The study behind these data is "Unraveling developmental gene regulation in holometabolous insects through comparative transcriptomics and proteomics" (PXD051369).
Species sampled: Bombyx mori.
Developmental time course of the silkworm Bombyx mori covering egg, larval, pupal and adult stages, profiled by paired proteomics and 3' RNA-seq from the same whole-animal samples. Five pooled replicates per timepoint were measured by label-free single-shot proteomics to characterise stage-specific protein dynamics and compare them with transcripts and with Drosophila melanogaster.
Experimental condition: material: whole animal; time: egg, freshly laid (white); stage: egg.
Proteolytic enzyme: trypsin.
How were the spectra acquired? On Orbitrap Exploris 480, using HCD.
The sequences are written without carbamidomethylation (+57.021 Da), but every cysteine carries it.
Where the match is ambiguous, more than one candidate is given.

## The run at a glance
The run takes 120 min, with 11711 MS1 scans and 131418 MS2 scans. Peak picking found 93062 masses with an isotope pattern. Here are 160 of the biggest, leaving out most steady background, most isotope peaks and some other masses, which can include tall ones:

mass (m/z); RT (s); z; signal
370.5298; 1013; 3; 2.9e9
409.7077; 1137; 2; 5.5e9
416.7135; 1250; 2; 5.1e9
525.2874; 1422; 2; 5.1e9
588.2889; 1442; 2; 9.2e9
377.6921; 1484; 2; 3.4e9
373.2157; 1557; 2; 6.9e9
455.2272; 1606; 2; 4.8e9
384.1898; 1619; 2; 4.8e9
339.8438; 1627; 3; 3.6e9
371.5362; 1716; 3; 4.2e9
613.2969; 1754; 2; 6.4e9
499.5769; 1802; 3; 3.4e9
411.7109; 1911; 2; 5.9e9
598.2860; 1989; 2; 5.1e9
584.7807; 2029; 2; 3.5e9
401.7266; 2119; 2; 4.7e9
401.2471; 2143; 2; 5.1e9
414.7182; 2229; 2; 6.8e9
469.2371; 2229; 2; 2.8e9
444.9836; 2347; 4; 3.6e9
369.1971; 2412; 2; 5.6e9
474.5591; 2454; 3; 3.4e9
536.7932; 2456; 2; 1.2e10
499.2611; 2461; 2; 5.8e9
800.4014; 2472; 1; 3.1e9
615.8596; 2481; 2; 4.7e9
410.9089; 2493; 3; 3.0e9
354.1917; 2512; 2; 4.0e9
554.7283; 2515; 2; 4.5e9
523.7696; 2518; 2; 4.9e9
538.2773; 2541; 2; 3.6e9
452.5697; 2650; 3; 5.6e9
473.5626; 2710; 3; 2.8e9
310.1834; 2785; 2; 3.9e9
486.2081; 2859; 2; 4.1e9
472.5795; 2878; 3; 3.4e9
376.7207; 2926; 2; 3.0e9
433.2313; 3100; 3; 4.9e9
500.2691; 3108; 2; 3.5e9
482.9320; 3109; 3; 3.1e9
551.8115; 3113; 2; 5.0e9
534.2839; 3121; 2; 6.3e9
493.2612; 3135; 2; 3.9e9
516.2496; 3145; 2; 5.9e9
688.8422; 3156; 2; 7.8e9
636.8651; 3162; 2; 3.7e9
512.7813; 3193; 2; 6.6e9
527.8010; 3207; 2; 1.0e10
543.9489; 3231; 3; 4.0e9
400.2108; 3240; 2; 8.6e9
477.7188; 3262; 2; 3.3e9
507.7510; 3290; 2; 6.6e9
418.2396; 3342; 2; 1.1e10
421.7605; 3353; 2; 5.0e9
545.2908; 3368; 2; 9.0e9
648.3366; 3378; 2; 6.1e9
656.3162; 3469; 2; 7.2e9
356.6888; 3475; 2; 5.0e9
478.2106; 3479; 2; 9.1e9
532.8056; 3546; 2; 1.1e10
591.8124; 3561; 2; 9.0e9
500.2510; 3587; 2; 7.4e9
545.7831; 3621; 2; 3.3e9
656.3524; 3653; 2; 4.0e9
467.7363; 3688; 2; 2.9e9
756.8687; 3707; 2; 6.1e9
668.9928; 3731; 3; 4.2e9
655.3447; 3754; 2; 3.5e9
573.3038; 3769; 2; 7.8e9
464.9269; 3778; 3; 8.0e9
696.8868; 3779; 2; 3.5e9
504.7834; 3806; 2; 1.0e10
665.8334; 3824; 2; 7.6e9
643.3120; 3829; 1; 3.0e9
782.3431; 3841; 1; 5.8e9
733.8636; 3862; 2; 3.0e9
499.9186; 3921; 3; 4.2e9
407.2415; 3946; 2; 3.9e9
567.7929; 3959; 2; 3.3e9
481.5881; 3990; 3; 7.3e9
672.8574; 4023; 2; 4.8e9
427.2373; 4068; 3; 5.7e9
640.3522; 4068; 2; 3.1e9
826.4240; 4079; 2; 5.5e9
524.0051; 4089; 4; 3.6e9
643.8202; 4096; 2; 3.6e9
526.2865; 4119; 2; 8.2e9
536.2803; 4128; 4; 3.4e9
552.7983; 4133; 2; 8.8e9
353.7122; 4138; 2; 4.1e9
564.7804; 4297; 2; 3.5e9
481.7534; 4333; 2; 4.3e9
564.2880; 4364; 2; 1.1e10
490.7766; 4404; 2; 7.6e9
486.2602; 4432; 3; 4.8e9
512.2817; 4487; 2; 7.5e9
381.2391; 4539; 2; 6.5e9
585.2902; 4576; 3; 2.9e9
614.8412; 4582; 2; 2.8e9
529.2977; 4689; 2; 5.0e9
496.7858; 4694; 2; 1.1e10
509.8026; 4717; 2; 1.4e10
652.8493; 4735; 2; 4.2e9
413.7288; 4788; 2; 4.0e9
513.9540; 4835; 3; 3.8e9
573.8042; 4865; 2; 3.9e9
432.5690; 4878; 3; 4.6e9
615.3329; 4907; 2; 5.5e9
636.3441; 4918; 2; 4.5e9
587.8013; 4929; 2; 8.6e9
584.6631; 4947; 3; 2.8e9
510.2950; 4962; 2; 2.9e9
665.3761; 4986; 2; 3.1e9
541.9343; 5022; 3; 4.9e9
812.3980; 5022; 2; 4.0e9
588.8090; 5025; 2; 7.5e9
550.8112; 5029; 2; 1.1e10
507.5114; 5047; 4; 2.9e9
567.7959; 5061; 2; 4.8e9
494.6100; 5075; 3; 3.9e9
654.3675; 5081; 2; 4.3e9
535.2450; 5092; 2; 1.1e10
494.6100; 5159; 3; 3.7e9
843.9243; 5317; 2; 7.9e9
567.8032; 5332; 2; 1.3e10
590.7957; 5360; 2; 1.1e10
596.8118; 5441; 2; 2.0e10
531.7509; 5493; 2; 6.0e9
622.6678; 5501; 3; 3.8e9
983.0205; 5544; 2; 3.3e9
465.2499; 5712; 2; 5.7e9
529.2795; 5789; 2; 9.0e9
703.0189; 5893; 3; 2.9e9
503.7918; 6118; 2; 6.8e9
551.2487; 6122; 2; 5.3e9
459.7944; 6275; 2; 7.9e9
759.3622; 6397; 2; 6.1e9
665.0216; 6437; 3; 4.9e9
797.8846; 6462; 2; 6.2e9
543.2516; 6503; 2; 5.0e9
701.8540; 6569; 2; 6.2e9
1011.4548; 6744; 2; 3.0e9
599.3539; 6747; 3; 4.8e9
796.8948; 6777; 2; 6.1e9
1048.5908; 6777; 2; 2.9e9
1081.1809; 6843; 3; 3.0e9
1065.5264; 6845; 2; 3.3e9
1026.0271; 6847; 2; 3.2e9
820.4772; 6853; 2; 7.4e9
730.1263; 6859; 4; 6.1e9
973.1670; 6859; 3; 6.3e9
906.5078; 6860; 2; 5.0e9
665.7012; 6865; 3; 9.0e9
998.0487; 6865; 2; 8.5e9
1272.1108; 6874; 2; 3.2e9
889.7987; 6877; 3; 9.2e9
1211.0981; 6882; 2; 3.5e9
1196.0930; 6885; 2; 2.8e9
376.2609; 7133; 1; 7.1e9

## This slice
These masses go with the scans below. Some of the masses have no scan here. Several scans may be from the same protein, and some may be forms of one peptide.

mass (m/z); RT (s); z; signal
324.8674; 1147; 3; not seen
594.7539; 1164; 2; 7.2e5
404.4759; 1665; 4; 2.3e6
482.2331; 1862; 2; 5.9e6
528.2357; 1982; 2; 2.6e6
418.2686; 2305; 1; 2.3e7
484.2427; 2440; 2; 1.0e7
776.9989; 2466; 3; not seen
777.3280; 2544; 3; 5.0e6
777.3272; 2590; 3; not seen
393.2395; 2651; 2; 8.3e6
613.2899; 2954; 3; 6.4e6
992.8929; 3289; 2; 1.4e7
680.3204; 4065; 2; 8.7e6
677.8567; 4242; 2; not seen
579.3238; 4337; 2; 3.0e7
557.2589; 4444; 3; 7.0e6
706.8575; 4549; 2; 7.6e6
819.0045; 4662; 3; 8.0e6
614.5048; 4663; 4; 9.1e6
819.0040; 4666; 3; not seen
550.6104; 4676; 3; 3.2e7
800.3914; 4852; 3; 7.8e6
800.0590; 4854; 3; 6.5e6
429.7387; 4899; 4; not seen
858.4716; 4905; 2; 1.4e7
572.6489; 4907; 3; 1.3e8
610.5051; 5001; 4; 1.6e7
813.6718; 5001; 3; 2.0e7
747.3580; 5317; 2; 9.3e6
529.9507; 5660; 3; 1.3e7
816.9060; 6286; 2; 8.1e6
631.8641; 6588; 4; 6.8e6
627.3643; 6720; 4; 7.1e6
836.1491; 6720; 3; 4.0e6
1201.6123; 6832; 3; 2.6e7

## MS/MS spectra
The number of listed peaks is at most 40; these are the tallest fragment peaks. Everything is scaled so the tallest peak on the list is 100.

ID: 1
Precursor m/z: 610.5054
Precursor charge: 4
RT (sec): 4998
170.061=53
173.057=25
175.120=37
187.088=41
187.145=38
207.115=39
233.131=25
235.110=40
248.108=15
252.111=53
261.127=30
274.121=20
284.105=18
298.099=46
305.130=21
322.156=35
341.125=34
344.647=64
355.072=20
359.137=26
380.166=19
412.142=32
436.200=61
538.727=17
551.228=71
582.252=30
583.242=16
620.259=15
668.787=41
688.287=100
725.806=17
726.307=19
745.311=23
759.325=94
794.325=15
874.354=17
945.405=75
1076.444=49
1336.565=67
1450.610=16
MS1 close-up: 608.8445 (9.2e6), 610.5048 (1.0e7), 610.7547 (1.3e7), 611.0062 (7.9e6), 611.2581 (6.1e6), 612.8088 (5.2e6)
Assigned peaks:
m/z 175.12: y1
m/z 436.20: y3
m/z 551.23: y4
m/z 688.29: y5
m/z 344.65: y5^2+
m/z 759.33: y6
m/z 380.17: y6^2+
m/z 945.41: y7
m/z 1076.44: y8
m/z 538.73: y8^2+
m/z 620.26: y9^2+
m/z 1336.57: y10
m/z 668.79: y10^2+
m/z 1450.61: y11
m/z 725.81: y11^2+
m/z 874.35: y13^2+
m/z 583.24: y13^3+
m/z 173.06: b2
m/z 359.14: b3
m/z 341.13: b3-H2O
m/z 207.12: internal YA-CO
m/z 233.13: internal PY-CO
m/z 235.11: internal YA
m/z 252.11: internal HN
m/z 261.13: internal PY
m/z 298.10: internal CH
m/z 412.14: internal CHN
m/z 726.31: y11^2+ isotope
Candidate: GDWYAVCHNPYMWAHDTCR [very high]
Source protein: Serine protease nudel (692672, A0A8R2C6P3)

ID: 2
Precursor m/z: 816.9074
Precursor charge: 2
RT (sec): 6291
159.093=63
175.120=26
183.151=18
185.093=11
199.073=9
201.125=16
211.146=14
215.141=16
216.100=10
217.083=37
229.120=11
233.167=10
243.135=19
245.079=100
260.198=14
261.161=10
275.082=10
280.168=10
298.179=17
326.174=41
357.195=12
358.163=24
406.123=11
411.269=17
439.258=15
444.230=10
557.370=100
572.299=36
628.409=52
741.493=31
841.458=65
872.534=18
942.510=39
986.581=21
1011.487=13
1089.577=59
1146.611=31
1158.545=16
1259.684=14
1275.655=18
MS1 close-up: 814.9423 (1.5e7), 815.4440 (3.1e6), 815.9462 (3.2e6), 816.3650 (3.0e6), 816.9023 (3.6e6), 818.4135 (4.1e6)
Assigned peaks:
m/z 260.20: y2
m/z 557.37: y5
m/z 628.41: y6
m/z 741.49: y7
m/z 872.53: y8
m/z 986.58: y9
m/z 1146.61: y10
m/z 1275.66: y11
m/z 245.08: b2
m/z 358.16: b3
m/z 217.08: a2
m/z 185.09: internal PS
m/z 201.13: internal SL
m/z 215.14: internal EL-CO
m/z 243.14: internal EL
m/z 275.08: internal CN
m/z 280.17: internal PSL-H2O
m/z 298.18: internal PSL
m/z 406.12: internal CNM
Candidate: DELECNMLAPSLLK [very high]
Source protein: Serine protease nudel (692672, A0A8R2C6P3)

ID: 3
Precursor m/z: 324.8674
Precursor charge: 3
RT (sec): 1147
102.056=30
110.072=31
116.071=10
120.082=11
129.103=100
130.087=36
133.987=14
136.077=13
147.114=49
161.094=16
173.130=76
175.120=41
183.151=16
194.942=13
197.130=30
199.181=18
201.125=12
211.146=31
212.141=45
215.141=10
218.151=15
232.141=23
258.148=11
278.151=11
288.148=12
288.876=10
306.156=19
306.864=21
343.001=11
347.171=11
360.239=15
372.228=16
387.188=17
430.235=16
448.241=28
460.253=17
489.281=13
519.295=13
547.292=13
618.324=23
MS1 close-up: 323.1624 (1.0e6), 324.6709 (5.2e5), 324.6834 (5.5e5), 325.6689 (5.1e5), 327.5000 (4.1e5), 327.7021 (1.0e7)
Assigned peaks:
m/z 175.12: y1
m/z 360.24: y3
m/z 489.28: y4
m/z 618.32: y5
m/z 102.06: immonium E
Candidate: KLLEEGKR [high]; alternatively KIIDREAK [very low]
Source protein: Charged multivesicular body protein 6 (101744531, A0A8R1WRC5)

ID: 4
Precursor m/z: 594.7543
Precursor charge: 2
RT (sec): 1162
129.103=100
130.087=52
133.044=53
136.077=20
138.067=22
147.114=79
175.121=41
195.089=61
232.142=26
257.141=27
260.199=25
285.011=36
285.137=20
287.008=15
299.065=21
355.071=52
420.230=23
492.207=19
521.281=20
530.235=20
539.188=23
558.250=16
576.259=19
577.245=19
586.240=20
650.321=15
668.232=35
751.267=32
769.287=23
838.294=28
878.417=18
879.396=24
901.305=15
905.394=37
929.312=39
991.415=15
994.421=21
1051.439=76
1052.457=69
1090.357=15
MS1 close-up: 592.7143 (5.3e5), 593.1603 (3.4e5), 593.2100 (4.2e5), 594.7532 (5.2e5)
Assigned peaks:
m/z 147.11: y1
m/z 260.20: y2
m/z 420.23: y3
m/z 521.28: y4
m/z 650.32: y5
m/z 879.40: y7
m/z 994.42: y8
m/z 1051.44: y9
m/z 195.09: b2
m/z 539.19: b5
m/z 668.23: b6
m/z 769.29: b7
m/z 929.31: b8
m/z 129.10: y1-H2O
m/z 130.09: y1-NH3
m/z 751.27: b7-H2O
m/z 586.24: precursor-NH3^2+
m/z 133.04: immonium C(cam)
Candidate: HGDNDETCIK [very high]
Source protein: Serine protease nudel (692672, A0A8R2C6P3)

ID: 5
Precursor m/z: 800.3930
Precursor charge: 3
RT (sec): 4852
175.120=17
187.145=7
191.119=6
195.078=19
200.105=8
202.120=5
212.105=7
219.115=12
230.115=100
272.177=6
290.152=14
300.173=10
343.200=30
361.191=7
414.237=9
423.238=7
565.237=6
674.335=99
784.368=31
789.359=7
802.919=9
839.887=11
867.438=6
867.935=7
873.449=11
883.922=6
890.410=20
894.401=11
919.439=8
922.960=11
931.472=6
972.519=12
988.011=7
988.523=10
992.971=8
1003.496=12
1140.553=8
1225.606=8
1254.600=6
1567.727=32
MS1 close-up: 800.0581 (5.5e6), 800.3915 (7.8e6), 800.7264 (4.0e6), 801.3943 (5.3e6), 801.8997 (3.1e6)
Assigned peaks:
m/z 175.12: y1
m/z 674.34: y5
m/z 789.36: y6
m/z 890.41: y7
m/z 1003.50: y8
m/z 1140.55: y9
m/z 1254.60: y10
m/z 1567.73: y13
m/z 784.37: y13^2+
m/z 883.92: y15^2+
m/z 919.44: y16^2+
m/z 992.97: y17^2+
m/z 230.12: b2
m/z 343.20: b3
m/z 414.24: b4
m/z 839.89: y14-NH3^2+
m/z 212.11: b2-H2O
m/z 202.12: a2
m/z 191.12: internal AF-CO
m/z 200.11: internal AQ
m/z 219.12: internal AF
m/z 290.15: internal AFA
m/z 361.19: internal AFAA
m/z 565.24: internal PSENH
Candidate: TQLAFAAQPSENHITDPCLER with an M+1 precursor [very high]
Source protein: Serine protease nudel (692672, A0A8R2C6P3)

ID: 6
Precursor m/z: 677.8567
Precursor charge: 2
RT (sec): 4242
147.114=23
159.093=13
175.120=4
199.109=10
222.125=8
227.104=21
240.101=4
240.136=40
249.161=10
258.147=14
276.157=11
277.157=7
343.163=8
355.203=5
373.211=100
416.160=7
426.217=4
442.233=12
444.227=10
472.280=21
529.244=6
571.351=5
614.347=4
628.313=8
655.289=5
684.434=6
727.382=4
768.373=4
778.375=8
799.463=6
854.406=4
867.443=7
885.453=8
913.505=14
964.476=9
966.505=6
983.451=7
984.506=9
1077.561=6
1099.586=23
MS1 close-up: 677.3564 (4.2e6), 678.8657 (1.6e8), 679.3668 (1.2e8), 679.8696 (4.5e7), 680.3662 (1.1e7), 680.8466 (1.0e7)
Assigned peaks:
m/z 175.12: y1
m/z 778.38: y7
m/z 964.48: y9
m/z 1077.56: y10
m/z 277.16: b2
m/z 249.16: a2
Candidate: YLLSVSADQTTR with an M+1 precursor [moderate]
Source protein: Elongator complex protein 2 (A0A8R2LWU2), if the peptide is right

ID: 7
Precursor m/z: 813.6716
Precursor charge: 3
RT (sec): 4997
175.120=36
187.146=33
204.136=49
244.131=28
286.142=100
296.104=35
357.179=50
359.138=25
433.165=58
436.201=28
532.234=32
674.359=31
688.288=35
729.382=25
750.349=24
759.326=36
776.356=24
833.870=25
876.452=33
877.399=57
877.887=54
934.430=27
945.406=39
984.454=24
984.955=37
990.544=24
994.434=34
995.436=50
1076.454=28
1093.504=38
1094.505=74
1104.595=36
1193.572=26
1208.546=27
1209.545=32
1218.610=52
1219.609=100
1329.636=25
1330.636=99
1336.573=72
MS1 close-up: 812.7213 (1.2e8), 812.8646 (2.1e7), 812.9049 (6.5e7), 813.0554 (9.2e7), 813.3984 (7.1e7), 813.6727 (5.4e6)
Same neutral mass as scan 1, in a different charge state and at about the same time. The peaks in common include scan 1's b3, y1, y3, y5, y6, y7, y8 and y10.
Assigned peaks:
m/z 175.12: y1
m/z 436.20: y3
m/z 688.29: y5
m/z 759.33: y6
m/z 945.41: y7
m/z 1076.45: y8
m/z 1336.57: y10
m/z 359.14: b3
Candidate: GDWYAVCHNPYMWAHDTCR [high]
Source protein: Serine protease nudel (692672, A0A8R2C6P3)

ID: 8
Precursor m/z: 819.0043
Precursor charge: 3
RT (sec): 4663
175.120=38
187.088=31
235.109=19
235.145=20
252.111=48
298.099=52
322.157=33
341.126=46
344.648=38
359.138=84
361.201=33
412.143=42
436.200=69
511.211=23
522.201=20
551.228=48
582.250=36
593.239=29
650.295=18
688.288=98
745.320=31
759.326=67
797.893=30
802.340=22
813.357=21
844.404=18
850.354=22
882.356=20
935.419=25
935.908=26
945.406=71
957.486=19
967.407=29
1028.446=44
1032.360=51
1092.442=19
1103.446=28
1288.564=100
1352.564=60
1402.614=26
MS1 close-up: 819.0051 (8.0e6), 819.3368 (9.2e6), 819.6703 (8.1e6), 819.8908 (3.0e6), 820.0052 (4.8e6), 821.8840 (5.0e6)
Compared with scan 7, the neutral mass is about 16.00 Da heavier. The peaks in common include that scan's b3, y1, y3, y5, y6 and y7. Moved by the same mass: that scan's y8 to 1092.44, y10 to 1352.56.
Assigned peaks:
m/z 175.12: y1
m/z 436.20: y3
m/z 551.23: y4
m/z 688.29: y5
m/z 344.65: y5^2+
m/z 759.33: y6
m/z 945.41: y7
m/z 1092.44: y8
m/z 1352.56: y10
m/z 802.34: y12^2+
m/z 882.36: y13^2+
m/z 967.41: y15^2+
m/z 359.14: b3
m/z 522.20: b4
m/z 593.24: b5
m/z 1103.45: b9
m/z 1028.45: y8-CH4SO
m/z 1288.56: y10-CH4SO
m/z 1402.61: y11-CH4SO
m/z 850.35: y13-CH4SO^2+
m/z 341.13: b3-H2O
m/z 235.11: internal YA
m/z 252.11: internal HN
m/z 298.10: internal CH
m/z 412.14: internal CHN
m/z 511.21: internal VCHN
Candidate: GDWYAVCHNPYM(ox)WAHDTCR [very high]
Source protein: Serine protease nudel (692672, A0A8R2C6P3)

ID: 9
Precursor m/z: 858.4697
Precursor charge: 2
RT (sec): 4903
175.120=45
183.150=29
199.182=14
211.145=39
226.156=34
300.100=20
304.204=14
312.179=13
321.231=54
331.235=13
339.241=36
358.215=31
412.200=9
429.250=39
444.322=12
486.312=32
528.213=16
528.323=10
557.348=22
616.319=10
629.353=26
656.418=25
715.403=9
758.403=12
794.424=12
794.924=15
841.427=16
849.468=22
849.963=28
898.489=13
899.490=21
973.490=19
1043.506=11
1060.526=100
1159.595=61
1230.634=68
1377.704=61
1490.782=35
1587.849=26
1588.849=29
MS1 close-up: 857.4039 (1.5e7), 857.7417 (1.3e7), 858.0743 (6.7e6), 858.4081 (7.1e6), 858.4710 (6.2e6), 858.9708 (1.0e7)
Assigned peaks:
m/z 175.12: y1
m/z 312.18: y2
m/z 629.35: y5
m/z 758.40: y6
m/z 973.49: y8
m/z 1060.53: y9
m/z 1159.60: y10
m/z 1230.63: y11
m/z 1377.70: y12
m/z 1490.78: y13
m/z 1587.85: y14
m/z 794.42: y14^2+
m/z 226.16: b2
m/z 339.24: b3
m/z 486.31: b4
m/z 557.35: b5
m/z 656.42: b6
m/z 429.25: b8^2+
m/z 1043.51: y9-NH3
m/z 321.23: b3-H2O
m/z 849.47: precursor-H2O^2+
m/z 849.96: precursor-NH3^2+
m/z 183.15: internal PL-CO
m/z 211.15: internal PL
m/z 358.22: internal PLF
m/z 528.32: internal PLFAV
m/z 794.92: y14^2+ isotope
m/z 1588.85: y14 isotope
Candidate: KPLFAVSNTEGFLHR [very high]
Source protein: Serine protease nudel (692672, A0A8R2C6P3)

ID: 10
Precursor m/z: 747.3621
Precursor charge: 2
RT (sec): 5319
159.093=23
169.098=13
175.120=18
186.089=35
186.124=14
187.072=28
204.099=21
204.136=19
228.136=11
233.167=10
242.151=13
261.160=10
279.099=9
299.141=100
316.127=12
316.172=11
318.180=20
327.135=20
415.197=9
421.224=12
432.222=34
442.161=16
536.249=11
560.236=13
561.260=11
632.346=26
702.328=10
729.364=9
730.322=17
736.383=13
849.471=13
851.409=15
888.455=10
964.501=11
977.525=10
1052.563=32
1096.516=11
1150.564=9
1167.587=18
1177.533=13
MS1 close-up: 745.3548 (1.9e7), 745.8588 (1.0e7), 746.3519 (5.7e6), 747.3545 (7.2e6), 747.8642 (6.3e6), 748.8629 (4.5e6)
Assigned peaks:
m/z 204.10: y2
m/z 632.35: y6
m/z 1052.56: y10
m/z 1167.59: y11
m/z 327.14: b2
m/z 442.16: b3
m/z 1177.53: b10
m/z 186.09: y2-H2O
m/z 187.07: y2-NH3
m/z 1150.56: y11-NH3
m/z 299.14: a2
m/z 421.22: internal PVSH
Candidate: YYDPVSHPAFLQG [high]
Source protein: Serine protease nudel (692672, A0A8R2C6P3)

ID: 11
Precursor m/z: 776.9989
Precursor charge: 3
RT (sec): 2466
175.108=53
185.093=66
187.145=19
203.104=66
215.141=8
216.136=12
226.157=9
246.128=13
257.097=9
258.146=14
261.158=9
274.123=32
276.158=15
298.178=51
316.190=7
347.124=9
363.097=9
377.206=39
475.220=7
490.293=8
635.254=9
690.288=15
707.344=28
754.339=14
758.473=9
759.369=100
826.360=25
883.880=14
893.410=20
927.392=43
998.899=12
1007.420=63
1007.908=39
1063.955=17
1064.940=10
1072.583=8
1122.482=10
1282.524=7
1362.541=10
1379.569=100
Assigned peaks:
m/z 276.16: y2
m/z 377.21: y3
m/z 490.29: y4
m/z 707.34: y6
m/z 893.41: y8
m/z 1122.48: y10
m/z 1282.52: y11
m/z 1379.57: y12
m/z 690.29: y12^2+
m/z 754.34: y13^2+
m/z 826.36: y15^2+
m/z 883.88: y16^2+
m/z 927.39: y17^2+
m/z 1007.42: y18^2+
m/z 1063.96: y19^2+
m/z 203.10: b2
m/z 316.19: b3
m/z 258.15: y2-H2O
m/z 1362.54: y12-NH3
m/z 998.90: y18-NH3^2+
m/z 185.09: b2-H2O
m/z 298.18: b3-H2O
m/z 175.11: a2
m/z 187.15: internal TL-CO
m/z 215.14: internal TL
m/z 216.14: internal SK
m/z 226.16: internal KP
m/z 246.13: internal LC-CO
m/z 274.12: internal LC
m/z 347.12: internal SDGS
m/z 363.10: internal CSD
Candidate: TTLCSDGSKPCDNGEGCITEK [very high]
Source protein: Serine protease nudel (692672, A0A8R2C6P3)

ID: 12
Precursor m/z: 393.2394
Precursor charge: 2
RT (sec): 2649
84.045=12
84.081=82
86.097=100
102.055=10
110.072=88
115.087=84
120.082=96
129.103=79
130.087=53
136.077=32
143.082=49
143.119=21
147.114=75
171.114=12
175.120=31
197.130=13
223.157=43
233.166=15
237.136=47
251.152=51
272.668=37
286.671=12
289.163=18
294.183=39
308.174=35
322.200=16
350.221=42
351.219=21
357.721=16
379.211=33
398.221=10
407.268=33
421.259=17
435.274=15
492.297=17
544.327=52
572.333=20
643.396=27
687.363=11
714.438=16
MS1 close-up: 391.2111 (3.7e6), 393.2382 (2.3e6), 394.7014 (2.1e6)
Assigned peaks:
m/z 147.11: y1
m/z 294.18: y2
m/z 407.27: y3
m/z 544.33: y4
m/z 272.67: y4^2+
m/z 643.40: y5
m/z 322.20: y5^2+
m/z 714.44: y6
m/z 357.72: y6^2+
m/z 143.08: b2
m/z 379.21: b4
m/z 492.30: b5
m/z 129.10: y1-H2O
m/z 130.09: y1-NH3
m/z 115.09: a2
m/z 351.22: a4
m/z 143.12: internal AV-CO
m/z 171.11: internal AV
m/z 223.16: internal HI-CO
m/z 237.14: internal VH
m/z 251.15: internal HI
m/z 308.17: internal AVH
m/z 350.22: internal VHI
m/z 398.22: internal HIF
m/z 421.26: internal AVHI
m/z 84.08: immonium K-NH3
m/z 86.10: immonium L/I
m/z 110.07: immonium H
m/z 120.08: immonium F
Candidate: AAVHIFK [very high]
Source protein: Alcohol dehydrogenase (101745452, A0A8R2AM10)

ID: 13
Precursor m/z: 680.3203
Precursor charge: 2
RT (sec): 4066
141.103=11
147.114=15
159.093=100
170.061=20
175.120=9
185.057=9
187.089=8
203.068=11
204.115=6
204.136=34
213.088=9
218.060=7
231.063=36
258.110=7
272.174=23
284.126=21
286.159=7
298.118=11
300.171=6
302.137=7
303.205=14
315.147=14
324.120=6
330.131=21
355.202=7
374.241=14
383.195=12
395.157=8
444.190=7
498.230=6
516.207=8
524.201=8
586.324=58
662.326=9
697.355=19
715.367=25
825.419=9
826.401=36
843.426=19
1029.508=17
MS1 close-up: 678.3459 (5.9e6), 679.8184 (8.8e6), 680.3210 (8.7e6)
Assigned peaks:
m/z 147.11: y1
m/z 204.14: y2
m/z 303.21: y3
m/z 374.24: y4
m/z 586.32: y6
m/z 715.37: y7
m/z 843.43: y8
m/z 1029.51: y9
m/z 231.06: b2
m/z 330.13: b3
m/z 697.36: y7-H2O
m/z 825.42: y8-H2O
m/z 826.40: y8-NH3
m/z 203.07: a2
m/z 302.14: a3
m/z 213.09: internal PD
m/z 258.11: internal QE
m/z 284.13: internal PDA
m/z 286.16: internal VW
m/z 315.15: internal WQ
m/z 383.20: internal PDAV
m/z 444.19: internal WQE
m/z 159.09: immonium W
Candidate: DDVWQEPDAVGK with an M+1 precursor [very high]
Source protein: Alcohol dehydrogenase (101745452, A0A8R2AM10)

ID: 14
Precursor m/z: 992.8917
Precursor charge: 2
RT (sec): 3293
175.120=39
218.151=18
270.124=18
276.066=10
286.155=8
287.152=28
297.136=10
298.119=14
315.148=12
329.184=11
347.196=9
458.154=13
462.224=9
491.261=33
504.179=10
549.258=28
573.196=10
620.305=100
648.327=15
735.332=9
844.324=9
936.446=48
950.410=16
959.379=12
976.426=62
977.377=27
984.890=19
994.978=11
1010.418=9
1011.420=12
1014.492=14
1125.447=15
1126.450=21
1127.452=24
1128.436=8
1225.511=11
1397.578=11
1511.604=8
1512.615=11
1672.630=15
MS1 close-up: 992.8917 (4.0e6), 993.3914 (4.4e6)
Assigned peaks:
m/z 218.15: y2
m/z 347.20: y3
m/z 462.22: y4
m/z 549.26: y5
m/z 648.33: y6
m/z 1010.42: y9
m/z 1125.45: y10
m/z 315.15: b2
m/z 329.18: y3-H2O
m/z 297.14: b2-H2O
m/z 298.12: b2-NH3
m/z 458.15: b3-NH3
m/z 287.15: a2
m/z 1011.42: y9 isotope
Candidate: QWCDGNVDCSDVSDEAK [very high]
Source protein: Serine protease nudel (692672, A0A8R2C6P3)

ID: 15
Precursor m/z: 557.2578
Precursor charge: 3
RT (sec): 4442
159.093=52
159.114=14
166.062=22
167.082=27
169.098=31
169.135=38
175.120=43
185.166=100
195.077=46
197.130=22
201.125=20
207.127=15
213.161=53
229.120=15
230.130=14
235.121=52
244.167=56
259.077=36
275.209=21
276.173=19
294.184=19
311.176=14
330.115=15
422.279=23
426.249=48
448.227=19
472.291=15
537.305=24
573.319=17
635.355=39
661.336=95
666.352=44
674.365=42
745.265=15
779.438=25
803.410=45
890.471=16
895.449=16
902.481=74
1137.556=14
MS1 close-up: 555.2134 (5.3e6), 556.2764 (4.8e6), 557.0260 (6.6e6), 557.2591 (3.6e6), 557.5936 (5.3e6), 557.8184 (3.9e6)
Assigned peaks:
m/z 275.21: y2
m/z 422.28: y3
m/z 537.31: y4
m/z 666.35: y5
m/z 779.44: y6
m/z 1137.56: y9
m/z 890.47: y7-NH3
m/z 259.08: b2-NH3
m/z 330.12: b3-NH3
m/z 745.27: b6-H2O
m/z 159.09: immonium W
Candidate: QM(ox)AWDDQLEDFKK [very high]
Source protein: Alcohol dehydrogenase (101745452, A0A8R2AM10)
Probably mixed in: VIVETFPPGR, charge 2, m/z 557.82; its peaks: y1 175.12, b2 213.16, y4 426.25, y5 573.32, y6 674.37, y7 803.41, y8 902.48

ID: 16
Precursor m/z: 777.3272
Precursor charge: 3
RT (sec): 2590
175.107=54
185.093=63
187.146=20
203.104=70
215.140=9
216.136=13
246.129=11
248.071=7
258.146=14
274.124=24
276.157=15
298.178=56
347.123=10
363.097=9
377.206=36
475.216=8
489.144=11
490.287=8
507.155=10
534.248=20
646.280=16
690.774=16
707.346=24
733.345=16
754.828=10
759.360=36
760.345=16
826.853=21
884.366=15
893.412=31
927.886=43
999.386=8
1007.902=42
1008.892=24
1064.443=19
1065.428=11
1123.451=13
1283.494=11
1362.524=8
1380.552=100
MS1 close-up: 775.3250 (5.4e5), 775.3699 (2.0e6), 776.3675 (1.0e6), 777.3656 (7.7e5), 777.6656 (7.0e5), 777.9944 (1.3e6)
Relative to scan 11, this peptide measures about 0.98 Da heavier. Shared peaks include scan 11's b2, y2, y3, y4, y6 and y8. Moved by the same mass, divided by the ion's charge: scan 11's y10 to 1123.45, y11 to 1283.49, y12 to 1380.55, y12^2+ to 690.77, y13^2+ to 754.83.
Assigned peaks:
m/z 276.16: y2
m/z 377.21: y3
m/z 490.29: y4
m/z 707.35: y6
m/z 893.41: y8
m/z 1123.45: y10
m/z 1283.49: y11
m/z 1380.55: y12
m/z 690.77: y12^2+
m/z 754.83: y13^2+
m/z 826.85: y15^2+
m/z 884.37: y16^2+
m/z 927.89: y17^2+
m/z 1007.90: y18^2+
m/z 1064.44: y19^2+
m/z 203.10: b2
m/z 258.15: y2-H2O
m/z 1362.52: y12-H2O
m/z 999.39: y18-NH3^2+
m/z 185.09: b2-H2O
m/z 298.18: b3-H2O
m/z 175.11: a2
m/z 187.15: internal TL-CO
m/z 215.14: internal TL
m/z 216.14: internal SK
m/z 246.13: internal LC-CO
m/z 248.07: internal CS
m/z 274.12: internal LC
m/z 347.12: internal SDGS
m/z 363.10: internal CSD
Candidate: TTLCSDGSKPCDN(deam)GEGCITEK [high]
Source protein: Serine protease nudel (692672, A0A8R2C6P3)

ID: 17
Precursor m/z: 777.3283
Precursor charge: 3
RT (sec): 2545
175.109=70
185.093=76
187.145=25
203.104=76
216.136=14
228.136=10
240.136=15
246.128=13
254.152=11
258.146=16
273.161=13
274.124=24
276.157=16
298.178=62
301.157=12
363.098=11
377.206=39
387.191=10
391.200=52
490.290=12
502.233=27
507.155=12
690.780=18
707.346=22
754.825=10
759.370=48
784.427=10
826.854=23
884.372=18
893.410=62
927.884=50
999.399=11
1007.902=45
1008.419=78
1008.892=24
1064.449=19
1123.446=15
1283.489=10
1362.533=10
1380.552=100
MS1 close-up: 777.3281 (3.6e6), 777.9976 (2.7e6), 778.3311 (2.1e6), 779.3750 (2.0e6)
The same precursor as scan 16. Recurring here: scan 16's y12, y12^2+, y13^2+, y15^2+, y16^2+, y17^2+, y18^2+ and y19^2+.
Assigned peaks:
m/z 276.16: y2
m/z 377.21: y3
m/z 490.29: y4
m/z 707.35: y6
m/z 893.41: y8
m/z 1283.49: y11
m/z 1380.55: y12
m/z 690.78: y12^2+
m/z 754.83: y13^2+
m/z 826.85: y15^2+
m/z 884.37: y16^2+
m/z 927.88: y17^2+
m/z 1007.90: y18^2+
m/z 1064.45: y19^2+
m/z 203.10: b2
m/z 258.15: y2-H2O
m/z 1362.53: y12-H2O
m/z 999.40: y18-NH3^2+
m/z 185.09: b2-H2O
m/z 298.18: b3-H2O
m/z 175.11: a2
m/z 216.14: internal SK
m/z 246.13: internal LC-CO
m/z 274.12: internal LC
m/z 363.10: internal CSD
Candidate: TTLCSDGSKPCDN(deam)GEGCITEK [very high]
Source protein: Serine protease nudel (692672, A0A8R2C6P3)

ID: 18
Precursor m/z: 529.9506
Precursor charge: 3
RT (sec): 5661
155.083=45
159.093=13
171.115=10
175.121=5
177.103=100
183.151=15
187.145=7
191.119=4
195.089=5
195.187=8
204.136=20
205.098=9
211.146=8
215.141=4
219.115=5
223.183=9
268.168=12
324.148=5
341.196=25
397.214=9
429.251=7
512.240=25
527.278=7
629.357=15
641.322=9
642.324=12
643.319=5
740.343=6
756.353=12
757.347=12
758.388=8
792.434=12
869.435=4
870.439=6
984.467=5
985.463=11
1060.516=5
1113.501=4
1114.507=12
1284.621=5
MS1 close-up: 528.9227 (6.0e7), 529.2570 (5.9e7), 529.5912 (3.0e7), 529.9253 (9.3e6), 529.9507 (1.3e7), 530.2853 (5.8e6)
Relative to scan 9, this peptide measures about 128.09 Da lighter. The peaks in common include scan 9's y1, y5, y6 and y9. Shifted by that mass: that scan's b3 to 211.15 (b2 here), b5 to 429.25 (b4 here).
Assigned peaks:
m/z 175.12: y1
m/z 629.36: y5
m/z 758.39: y6
m/z 1060.52: y9
m/z 211.15: b2
m/z 429.25: b4
m/z 183.15: a2
Candidate: PLFAVSNTEGFLHR [high]
Source protein: Serine protease nudel (692672, A0A8R2C6P3)

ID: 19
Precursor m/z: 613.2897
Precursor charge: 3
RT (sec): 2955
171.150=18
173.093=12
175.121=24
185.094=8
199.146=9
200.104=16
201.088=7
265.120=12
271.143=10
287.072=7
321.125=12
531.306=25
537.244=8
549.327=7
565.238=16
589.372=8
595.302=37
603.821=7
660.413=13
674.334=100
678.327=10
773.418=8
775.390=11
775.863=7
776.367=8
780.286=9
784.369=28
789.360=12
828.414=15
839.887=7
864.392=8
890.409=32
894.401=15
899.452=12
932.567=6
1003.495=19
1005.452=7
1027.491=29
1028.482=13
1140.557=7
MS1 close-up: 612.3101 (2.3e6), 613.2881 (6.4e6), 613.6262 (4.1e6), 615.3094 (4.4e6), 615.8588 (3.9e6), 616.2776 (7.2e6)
Assigned peaks:
m/z 175.12: y1
m/z 674.33: y5
m/z 789.36: y6
m/z 890.41: y7
m/z 1003.50: y8
m/z 1140.56: y9
m/z 784.37: y13^2+
m/z 271.14: b3
m/z 839.89: y14-NH3^2+
m/z 565.24: internal PSENH
m/z 678.33: internal PSENHI
Candidate: AAQPSENHITDPCLER [high]
Source protein: Serine protease nudel (692672, A0A8R2C6P3)

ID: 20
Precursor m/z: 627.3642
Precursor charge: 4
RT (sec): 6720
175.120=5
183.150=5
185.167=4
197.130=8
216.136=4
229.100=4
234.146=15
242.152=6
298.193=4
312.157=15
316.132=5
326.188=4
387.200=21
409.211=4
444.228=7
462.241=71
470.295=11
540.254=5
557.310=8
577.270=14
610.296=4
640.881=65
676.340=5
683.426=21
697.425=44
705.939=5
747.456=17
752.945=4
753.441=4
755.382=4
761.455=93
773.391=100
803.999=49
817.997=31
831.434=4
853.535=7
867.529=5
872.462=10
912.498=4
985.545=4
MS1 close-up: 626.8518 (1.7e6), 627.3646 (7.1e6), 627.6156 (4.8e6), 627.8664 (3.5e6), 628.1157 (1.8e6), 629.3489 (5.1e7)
Assigned peaks:
m/z 234.15: y2
m/z 462.24: y4
m/z 577.27: y5
m/z 676.34: y6
m/z 773.39: y7
m/z 872.46: y8
m/z 985.55: y9
m/z 387.20: b3
m/z 444.23: b4
m/z 557.31: b5
m/z 470.30: b8^2+
m/z 640.88: b11^2+
m/z 697.43: b12^2+
m/z 761.46: b13^2+
m/z 818.00: b14^2+
m/z 867.53: b15^2+
m/z 216.14: y2-H2O
m/z 755.38: y7-H2O
m/z 752.95: b13-NH3^2+
m/z 197.13: internal VP
m/z 229.10: internal PM
m/z 242.15: internal IQ
m/z 312.16: internal PVD
m/z 316.13: internal PMS
m/z 409.21: internal PVDP
m/z 540.25: internal PVDPM
m/z 753.44: b13-NH3^2+ isotope
Candidate: RETGLIIRPPFIQIVPVDPMSK [very high]
Source protein: Serine protease nudel (692672, A0A8R2C6P3)

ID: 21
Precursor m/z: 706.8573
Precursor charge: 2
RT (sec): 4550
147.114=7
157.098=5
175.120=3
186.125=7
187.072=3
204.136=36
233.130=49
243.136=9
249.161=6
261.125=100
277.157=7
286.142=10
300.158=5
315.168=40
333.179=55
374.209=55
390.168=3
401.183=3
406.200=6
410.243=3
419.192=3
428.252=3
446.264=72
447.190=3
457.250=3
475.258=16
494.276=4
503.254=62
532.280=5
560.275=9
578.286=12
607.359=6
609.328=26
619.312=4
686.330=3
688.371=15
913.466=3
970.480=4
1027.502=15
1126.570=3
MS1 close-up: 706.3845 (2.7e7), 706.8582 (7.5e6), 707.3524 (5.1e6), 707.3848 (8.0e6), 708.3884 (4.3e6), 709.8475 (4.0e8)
Assigned peaks:
m/z 175.12: y1
m/z 686.33: y6
m/z 913.47: y9
m/z 970.48: y10
m/z 1027.50: y11
m/z 1126.57: y12
m/z 157.10: b2
m/z 286.14: b3
Candidate: VGEVGGGGLGFYGSR with an M+1 precursor [high]
Source protein: Elongator complex protein 2 (A0A8R2LWU2)

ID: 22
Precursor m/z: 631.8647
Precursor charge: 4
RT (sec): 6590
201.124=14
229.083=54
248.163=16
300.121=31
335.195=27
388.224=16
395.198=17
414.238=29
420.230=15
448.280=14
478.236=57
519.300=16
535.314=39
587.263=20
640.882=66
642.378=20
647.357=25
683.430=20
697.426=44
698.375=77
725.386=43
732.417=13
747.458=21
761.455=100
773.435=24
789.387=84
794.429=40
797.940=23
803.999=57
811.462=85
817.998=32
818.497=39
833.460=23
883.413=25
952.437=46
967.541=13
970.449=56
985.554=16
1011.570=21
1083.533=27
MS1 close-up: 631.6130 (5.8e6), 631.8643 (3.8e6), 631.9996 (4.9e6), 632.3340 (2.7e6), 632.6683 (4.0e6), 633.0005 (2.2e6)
Assigned peaks:
m/z 478.24: y4
m/z 789.39: y7
m/z 395.20: y7^2+
m/z 640.88: b11^2+
m/z 697.43: b12^2+
m/z 761.46: b13^2+
m/z 818.00: b14^2+
m/z 414.24: y4-CH4SO
m/z 725.39: y7-CH4SO
m/z 818.50: b14^2+ isotope
Candidate: RETGLIIRPPFIQIVPVDPM(ox)SK with an M+2 precursor [high]; alternatively RETGLIIRPPFIQIVPVDP(ox)MSK with an M+2 precursor [very low]
Source protein: Serine protease nudel (692672, A0A8R2C6P3)

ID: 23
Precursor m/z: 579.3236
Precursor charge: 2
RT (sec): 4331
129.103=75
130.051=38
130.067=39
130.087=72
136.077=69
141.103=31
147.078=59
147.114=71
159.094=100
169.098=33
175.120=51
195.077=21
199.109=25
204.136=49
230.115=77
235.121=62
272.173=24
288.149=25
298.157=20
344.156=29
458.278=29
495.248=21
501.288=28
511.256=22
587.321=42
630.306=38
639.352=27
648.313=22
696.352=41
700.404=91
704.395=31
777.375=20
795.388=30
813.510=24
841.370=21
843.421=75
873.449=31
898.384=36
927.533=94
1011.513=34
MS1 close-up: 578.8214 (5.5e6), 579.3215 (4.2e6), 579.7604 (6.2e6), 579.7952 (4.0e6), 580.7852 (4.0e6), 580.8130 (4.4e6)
Assigned peaks:
m/z 175.12: y1
m/z 272.17: y2
m/z 458.28: y4
m/z 587.32: y5
m/z 700.40: y6
m/z 927.53: y8
m/z 230.12: b2
m/z 344.16: b3
Candidate: TQNILESVPR with an M+1 precursor [very high]
Source protein: Serine protease nudel (692672, A0A8R2C6P3)

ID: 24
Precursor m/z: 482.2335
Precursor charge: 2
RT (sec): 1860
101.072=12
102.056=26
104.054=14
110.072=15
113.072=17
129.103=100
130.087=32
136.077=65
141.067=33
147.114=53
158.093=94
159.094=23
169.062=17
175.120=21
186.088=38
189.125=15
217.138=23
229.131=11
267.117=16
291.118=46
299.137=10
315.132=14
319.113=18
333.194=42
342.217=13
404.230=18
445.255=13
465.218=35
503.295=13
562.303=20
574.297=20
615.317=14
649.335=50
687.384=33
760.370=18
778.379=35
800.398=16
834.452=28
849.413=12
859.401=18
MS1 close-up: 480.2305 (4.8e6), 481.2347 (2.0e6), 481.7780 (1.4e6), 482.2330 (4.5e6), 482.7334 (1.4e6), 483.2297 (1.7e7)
Assigned peaks:
m/z 147.11: y1
m/z 333.19: y2
m/z 404.23: y3
m/z 562.30: y5
m/z 649.34: y6
m/z 778.38: y7
m/z 849.41: y8
m/z 186.09: b2
m/z 315.13: b3
m/z 129.10: y1-H2O
m/z 130.09: y1-NH3
m/z 760.37: y7-H2O
m/z 169.06: b2-NH3
m/z 158.09: a2
m/z 102.06: immonium E
m/z 159.09: immonium W
Candidate: NAESGTAWK [very high]
Source protein: Alcohol dehydrogenase (101745452, A0A8R2AM10)
Probably mixed in: KFIEAAQR, charge 2, m/z 481.78; its peaks: y1 175.12, y4 445.26, y5 574.30, y6 687.38, y7 834.45

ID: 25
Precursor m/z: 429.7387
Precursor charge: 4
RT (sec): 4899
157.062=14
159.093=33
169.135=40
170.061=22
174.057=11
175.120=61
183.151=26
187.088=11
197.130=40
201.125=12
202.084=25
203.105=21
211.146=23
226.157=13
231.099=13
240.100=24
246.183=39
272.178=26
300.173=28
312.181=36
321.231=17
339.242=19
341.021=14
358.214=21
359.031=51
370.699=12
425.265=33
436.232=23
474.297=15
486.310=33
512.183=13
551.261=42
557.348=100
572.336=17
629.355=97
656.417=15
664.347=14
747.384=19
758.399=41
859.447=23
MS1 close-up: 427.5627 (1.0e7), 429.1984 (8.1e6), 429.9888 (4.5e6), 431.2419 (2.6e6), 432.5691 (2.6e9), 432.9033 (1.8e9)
Same neutral mass as scan 9, in a different charge state and at about the same time. Shared peaks include that scan's b3, b4, b5, b6, y1, y2, y5 and y6.
Assigned peaks:
m/z 175.12: y1
m/z 312.18: y2
m/z 425.27: y3
m/z 572.34: y4
m/z 629.36: y5
m/z 758.40: y6
m/z 859.45: y7
m/z 226.16: b2
m/z 339.24: b3
m/z 486.31: b4
m/z 557.35: b5
m/z 656.42: b6
m/z 370.70: y6-H2O^2+
m/z 321.23: b3-H2O
m/z 183.15: internal PL-CO
m/z 202.08: internal SN
m/z 203.11: internal TE-CO
m/z 211.15: internal PL
m/z 231.10: internal TE
m/z 358.21: internal PLF
Candidate: KPLFAVSNTEGFLHR [very high]
Source protein: Serine protease nudel (692672, A0A8R2C6P3)

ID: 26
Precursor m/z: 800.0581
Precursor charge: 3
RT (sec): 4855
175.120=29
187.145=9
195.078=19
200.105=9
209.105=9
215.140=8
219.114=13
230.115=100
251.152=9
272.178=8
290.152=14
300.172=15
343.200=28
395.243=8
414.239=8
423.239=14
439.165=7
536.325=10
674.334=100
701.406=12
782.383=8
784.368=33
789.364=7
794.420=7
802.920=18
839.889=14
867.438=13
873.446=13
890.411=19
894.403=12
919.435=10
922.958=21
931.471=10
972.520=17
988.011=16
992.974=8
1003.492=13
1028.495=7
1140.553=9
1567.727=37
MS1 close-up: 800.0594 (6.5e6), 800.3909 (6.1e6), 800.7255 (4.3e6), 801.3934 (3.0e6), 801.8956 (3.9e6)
Relative to scan 19, the neutral mass is about 560.31 Da heavier. Shared peaks include scan 19's y1, y5, y6, y7, y8, y9 and y13^2+.
Assigned peaks:
m/z 175.12: y1
m/z 674.33: y5
m/z 789.36: y6
m/z 890.41: y7
m/z 1003.49: y8
m/z 1140.55: y9
m/z 1567.73: y13
m/z 784.37: y13^2+
m/z 919.44: y16^2+
m/z 992.97: y17^2+
m/z 1028.50: y18^2+
m/z 230.12: b2
m/z 343.20: b3
m/z 414.24: b4
m/z 839.89: y14-NH3^2+
m/z 187.15: internal IT-CO
m/z 200.11: internal AQ
m/z 215.14: internal IT
m/z 219.11: internal AF
m/z 251.15: internal HI
m/z 290.15: internal AFA
Candidate: TQLAFAAQPSENHITDPCLER [very high]
Source protein: Serine protease nudel (692672, A0A8R2C6P3)

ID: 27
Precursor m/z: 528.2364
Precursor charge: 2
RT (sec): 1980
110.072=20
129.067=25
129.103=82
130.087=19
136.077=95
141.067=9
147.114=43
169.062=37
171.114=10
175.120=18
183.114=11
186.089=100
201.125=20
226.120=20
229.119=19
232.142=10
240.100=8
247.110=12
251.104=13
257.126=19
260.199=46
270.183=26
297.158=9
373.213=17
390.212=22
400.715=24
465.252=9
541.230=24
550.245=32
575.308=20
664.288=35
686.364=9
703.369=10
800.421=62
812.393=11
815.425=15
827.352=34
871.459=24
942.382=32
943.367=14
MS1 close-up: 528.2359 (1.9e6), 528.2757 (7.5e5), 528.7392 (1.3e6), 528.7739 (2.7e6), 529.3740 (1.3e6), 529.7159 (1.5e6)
Assigned peaks:
m/z 175.12: y1
m/z 232.14: y2
m/z 390.21: y4
m/z 550.25: y5
m/z 664.29: y6
m/z 827.35: y7
m/z 942.38: y8
m/z 229.12: b2
m/z 201.13: a2
m/z 136.08: immonium Y
Candidate: LDYNCGTGR [very high]
Source protein: Kinetochore protein SPC25 (SPC25, H9JCI6)

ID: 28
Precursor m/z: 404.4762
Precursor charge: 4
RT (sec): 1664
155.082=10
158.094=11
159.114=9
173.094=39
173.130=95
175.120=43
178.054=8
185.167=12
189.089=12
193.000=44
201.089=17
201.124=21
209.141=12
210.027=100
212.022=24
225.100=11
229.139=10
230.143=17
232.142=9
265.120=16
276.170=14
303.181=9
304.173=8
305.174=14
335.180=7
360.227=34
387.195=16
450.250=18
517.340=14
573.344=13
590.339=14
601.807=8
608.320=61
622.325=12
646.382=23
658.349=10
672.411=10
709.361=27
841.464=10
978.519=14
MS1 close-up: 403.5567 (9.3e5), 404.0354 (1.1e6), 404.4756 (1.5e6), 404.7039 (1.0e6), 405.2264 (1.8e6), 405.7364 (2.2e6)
Assigned peaks:
m/z 841.46: y8
m/z 978.52: y9
m/z 601.81: y11^2+
m/z 658.35: y12^2+
m/z 201.12: b2
m/z 173.13: a2
Candidate: VTVLSHHTGHVNSVK [high]
Source protein: Elongator complex protein 2 (A0A8R2LWU2)

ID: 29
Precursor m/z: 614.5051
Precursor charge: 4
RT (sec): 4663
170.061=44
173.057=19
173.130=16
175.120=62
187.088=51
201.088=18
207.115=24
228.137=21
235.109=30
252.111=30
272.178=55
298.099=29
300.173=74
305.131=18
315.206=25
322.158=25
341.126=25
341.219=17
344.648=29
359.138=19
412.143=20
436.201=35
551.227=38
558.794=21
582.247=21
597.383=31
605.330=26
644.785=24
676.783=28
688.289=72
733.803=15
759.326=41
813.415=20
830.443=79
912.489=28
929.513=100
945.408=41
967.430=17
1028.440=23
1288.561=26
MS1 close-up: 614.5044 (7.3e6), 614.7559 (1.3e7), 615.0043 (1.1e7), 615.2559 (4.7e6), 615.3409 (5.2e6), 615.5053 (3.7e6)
The same neutral mass as scan 8, in a different charge state and at about the same time. Shared peaks include scan 8's b3, y1, y3, y4, y5, y5^2+, y6 and y7.
Assigned peaks:
m/z 175.12: y1
m/z 436.20: y3
m/z 551.23: y4
m/z 688.29: y5
m/z 344.65: y5^2+
m/z 759.33: y6
m/z 945.41: y7
m/z 676.78: y10^2+
m/z 733.80: y11^2+
m/z 173.06: b2
m/z 359.14: b3
m/z 1028.44: y8-CH4SO
m/z 1288.56: y10-CH4SO
m/z 644.79: y10-CH4SO^2+
m/z 341.13: b3-H2O
m/z 412.14: internal CHN
Candidate: GDWYAVCHNPYM(ox)WAHDTCR [very high]
Source protein: Serine protease nudel (692672, A0A8R2C6P3)

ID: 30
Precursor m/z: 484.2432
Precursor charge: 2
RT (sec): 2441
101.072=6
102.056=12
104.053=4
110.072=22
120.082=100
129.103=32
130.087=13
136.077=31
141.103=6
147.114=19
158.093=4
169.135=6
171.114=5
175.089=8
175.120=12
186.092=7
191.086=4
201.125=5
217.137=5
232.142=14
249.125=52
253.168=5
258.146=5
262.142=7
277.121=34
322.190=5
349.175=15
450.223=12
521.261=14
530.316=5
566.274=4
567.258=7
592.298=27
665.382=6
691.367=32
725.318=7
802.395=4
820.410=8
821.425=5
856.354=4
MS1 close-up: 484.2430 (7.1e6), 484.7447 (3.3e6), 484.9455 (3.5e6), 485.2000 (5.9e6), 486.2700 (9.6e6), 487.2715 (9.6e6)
Assigned peaks:
m/z 147.11: y1
m/z 262.14: y2
m/z 349.18: y3
m/z 450.22: y4
m/z 521.26: y5
m/z 592.30: y6
m/z 691.37: y7
m/z 820.41: y8
m/z 277.12: b2
m/z 129.10: y1-H2O
m/z 130.09: y1-NH3
m/z 802.40: y8-H2O
m/z 249.13: a2
m/z 171.11: internal VA
m/z 102.06: immonium E
m/z 120.08: immonium F
Candidate: FEVAATSDK [very high]
Source protein: Elongator complex protein 2 (A0A8R2LWU2)

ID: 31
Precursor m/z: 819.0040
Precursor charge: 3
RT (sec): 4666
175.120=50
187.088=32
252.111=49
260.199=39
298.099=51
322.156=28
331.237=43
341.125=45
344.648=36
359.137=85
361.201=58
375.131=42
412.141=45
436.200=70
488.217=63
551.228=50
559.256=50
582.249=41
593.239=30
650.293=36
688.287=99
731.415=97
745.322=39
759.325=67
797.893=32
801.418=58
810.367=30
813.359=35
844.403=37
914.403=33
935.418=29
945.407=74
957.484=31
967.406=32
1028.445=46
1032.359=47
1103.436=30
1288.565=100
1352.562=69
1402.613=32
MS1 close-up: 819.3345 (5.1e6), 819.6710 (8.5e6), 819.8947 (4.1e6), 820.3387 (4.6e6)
The same precursor as scan 8 and at about the same time. The peaks in common include scan 8's y3, y4, y5, y5^2+, y6, y7, y10 and y15^2+.
Assigned peaks:
m/z 175.12: y1
m/z 436.20: y3
m/z 551.23: y4
m/z 688.29: y5
m/z 344.65: y5^2+
m/z 759.33: y6
m/z 945.41: y7
m/z 1352.56: y10
m/z 967.41: y15^2+
m/z 359.14: b3
m/z 593.24: b5
m/z 1103.44: b9
m/z 1028.45: y8-CH4SO
m/z 1288.57: y10-CH4SO
m/z 1402.61: y11-CH4SO
m/z 341.13: b3-H2O
m/z 412.14: internal CHN
Candidate: GDWYAVCHNPYM(ox)WAHDTCR [very high]
Source protein: Serine protease nudel (692672, A0A8R2C6P3)

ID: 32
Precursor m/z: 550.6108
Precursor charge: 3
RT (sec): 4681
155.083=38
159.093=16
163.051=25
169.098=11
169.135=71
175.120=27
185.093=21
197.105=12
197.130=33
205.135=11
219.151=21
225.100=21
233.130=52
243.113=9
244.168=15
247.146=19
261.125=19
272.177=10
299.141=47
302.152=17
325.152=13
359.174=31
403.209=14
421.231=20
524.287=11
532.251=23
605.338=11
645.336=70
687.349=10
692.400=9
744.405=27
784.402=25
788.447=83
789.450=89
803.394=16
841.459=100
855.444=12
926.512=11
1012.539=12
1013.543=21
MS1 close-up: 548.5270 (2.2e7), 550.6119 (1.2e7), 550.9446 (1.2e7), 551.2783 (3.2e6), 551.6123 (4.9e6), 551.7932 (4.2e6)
Assigned peaks:
m/z 175.12: y1
m/z 788.45: y7
m/z 1012.54: y9
m/z 299.14: a2
Candidate: YYDPVSHPAFLQGR [low]
Source protein: Serine protease nudel (692672, A0A8R2C6P3), if the peptide is right

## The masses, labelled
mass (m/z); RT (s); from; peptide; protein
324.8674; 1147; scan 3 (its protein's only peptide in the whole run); KLLEEGKR; Charged multivesicular body protein 6 (A0A8R1WRC5) (rests on one peptide)
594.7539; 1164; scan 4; HGDNDETCIK; Serine protease nudel (A0A8R2C6P3)
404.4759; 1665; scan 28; VTVLSHHTGHVNSVK; Elongator complex protein 2 (A0A8R2LWU2)
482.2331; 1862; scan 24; NAESGTAWK; Alcohol dehydrogenase (A0A8R2AM10)
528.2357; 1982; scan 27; LDYNCGTGR; SPC25
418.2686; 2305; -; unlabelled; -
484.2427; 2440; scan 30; FEVAATSDK; Elongator complex protein 2 (A0A8R2LWU2)
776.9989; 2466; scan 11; TTLCSDGSKPCDNGEGCITEK; Serine protease nudel (A0A8R2C6P3)
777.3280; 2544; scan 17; TTLCSDGSKPCDN(deam)GEGCITEK; Serine protease nudel (A0A8R2C6P3)
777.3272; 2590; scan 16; TTLCSDGSKPCDN(deam)GEGCITEK; Serine protease nudel (A0A8R2C6P3)
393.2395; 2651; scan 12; AAVHIFK; Alcohol dehydrogenase (A0A8R2AM10)
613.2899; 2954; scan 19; AAQPSENHITDPCLER; Serine protease nudel (A0A8R2C6P3)
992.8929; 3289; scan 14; QWCDGNVDCSDVSDEAK; Serine protease nudel (A0A8R2C6P3)
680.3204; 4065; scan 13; DDVWQEPDAVGK with an M+1 precursor; Alcohol dehydrogenase (A0A8R2AM10)
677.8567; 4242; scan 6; YLLSVSADQTTR with an M+1 precursor (uncertain); Elongator complex protein 2 (A0A8R2LWU2), if the peptide is right
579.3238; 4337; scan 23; TQNILESVPR with an M+1 precursor; Serine protease nudel (A0A8R2C6P3)
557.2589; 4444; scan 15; QM(ox)AWDDQLEDFKK; Alcohol dehydrogenase (A0A8R2AM10)
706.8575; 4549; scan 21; VGEVGGGGLGFYGSR with an M+1 precursor; Elongator complex protein 2 (A0A8R2LWU2)
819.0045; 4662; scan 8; GDWYAVCHNPYM(ox)WAHDTCR; Serine protease nudel (A0A8R2C6P3)
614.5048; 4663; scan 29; GDWYAVCHNPYM(ox)WAHDTCR; Serine protease nudel (A0A8R2C6P3)
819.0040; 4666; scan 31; GDWYAVCHNPYM(ox)WAHDTCR; Serine protease nudel (A0A8R2C6P3)
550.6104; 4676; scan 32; YYDPVSHPAFLQGR (uncertain); Serine protease nudel (A0A8R2C6P3), if the peptide is right
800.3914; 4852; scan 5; TQLAFAAQPSENHITDPCLER with an M+1 precursor; Serine protease nudel (A0A8R2C6P3)
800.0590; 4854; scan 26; TQLAFAAQPSENHITDPCLER; Serine protease nudel (A0A8R2C6P3)
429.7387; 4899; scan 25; KPLFAVSNTEGFLHR; Serine protease nudel (A0A8R2C6P3)
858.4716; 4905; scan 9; KPLFAVSNTEGFLHR; Serine protease nudel (A0A8R2C6P3)
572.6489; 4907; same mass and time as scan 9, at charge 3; KPLFAVSNTEGFLHR; Serine protease nudel (A0A8R2C6P3)
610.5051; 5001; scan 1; GDWYAVCHNPYMWAHDTCR; Serine protease nudel (A0A8R2C6P3)
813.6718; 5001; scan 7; GDWYAVCHNPYMWAHDTCR; Serine protease nudel (A0A8R2C6P3)
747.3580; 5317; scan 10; YYDPVSHPAFLQG; Serine protease nudel (A0A8R2C6P3)
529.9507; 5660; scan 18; PLFAVSNTEGFLHR; Serine protease nudel (A0A8R2C6P3)
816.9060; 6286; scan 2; DELECNMLAPSLLK; Serine protease nudel (A0A8R2C6P3)
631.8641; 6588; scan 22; RETGLIIRPPFIQIVPVDPM(ox)SK with an M+2 precursor (site uncertain); Serine protease nudel (A0A8R2C6P3)
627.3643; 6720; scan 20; RETGLIIRPPFIQIVPVDPMSK; Serine protease nudel (A0A8R2C6P3)
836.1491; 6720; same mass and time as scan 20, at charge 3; RETGLIIRPPFIQIVPVDPMSK; Serine protease nudel (A0A8R2C6P3)
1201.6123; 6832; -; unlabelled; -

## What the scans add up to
- Scans 1, 2, 4, 5, 7, 8, 9, 10, 11, 14, 16, 17, 18, 19, 20, 22, 23, 25, 26, 29 and 31: 12 peptides of Serine protease nudel (692672, A0A8R2C6P3). These scans cover residues 153-162, 228-258, 294-306, 346-383, 450-478 and 482-522 of its 2014 residues. Scan 32 may belong here too.
- Scans 12, 13, 15 and 24: 4 peptides of Alcohol dehydrogenase (101745452, A0A8R2AM10). These scans cover residues 215-227 and 231-258 of its 283 residues.
- Scans 21, 28 and 30: 3 peptides of Elongator complex protein 2 (A0A8R2LWU2). These scans cover residues 50-64, 321-335 and 622-630 of its 772 residues. Scan 6 may belong here too.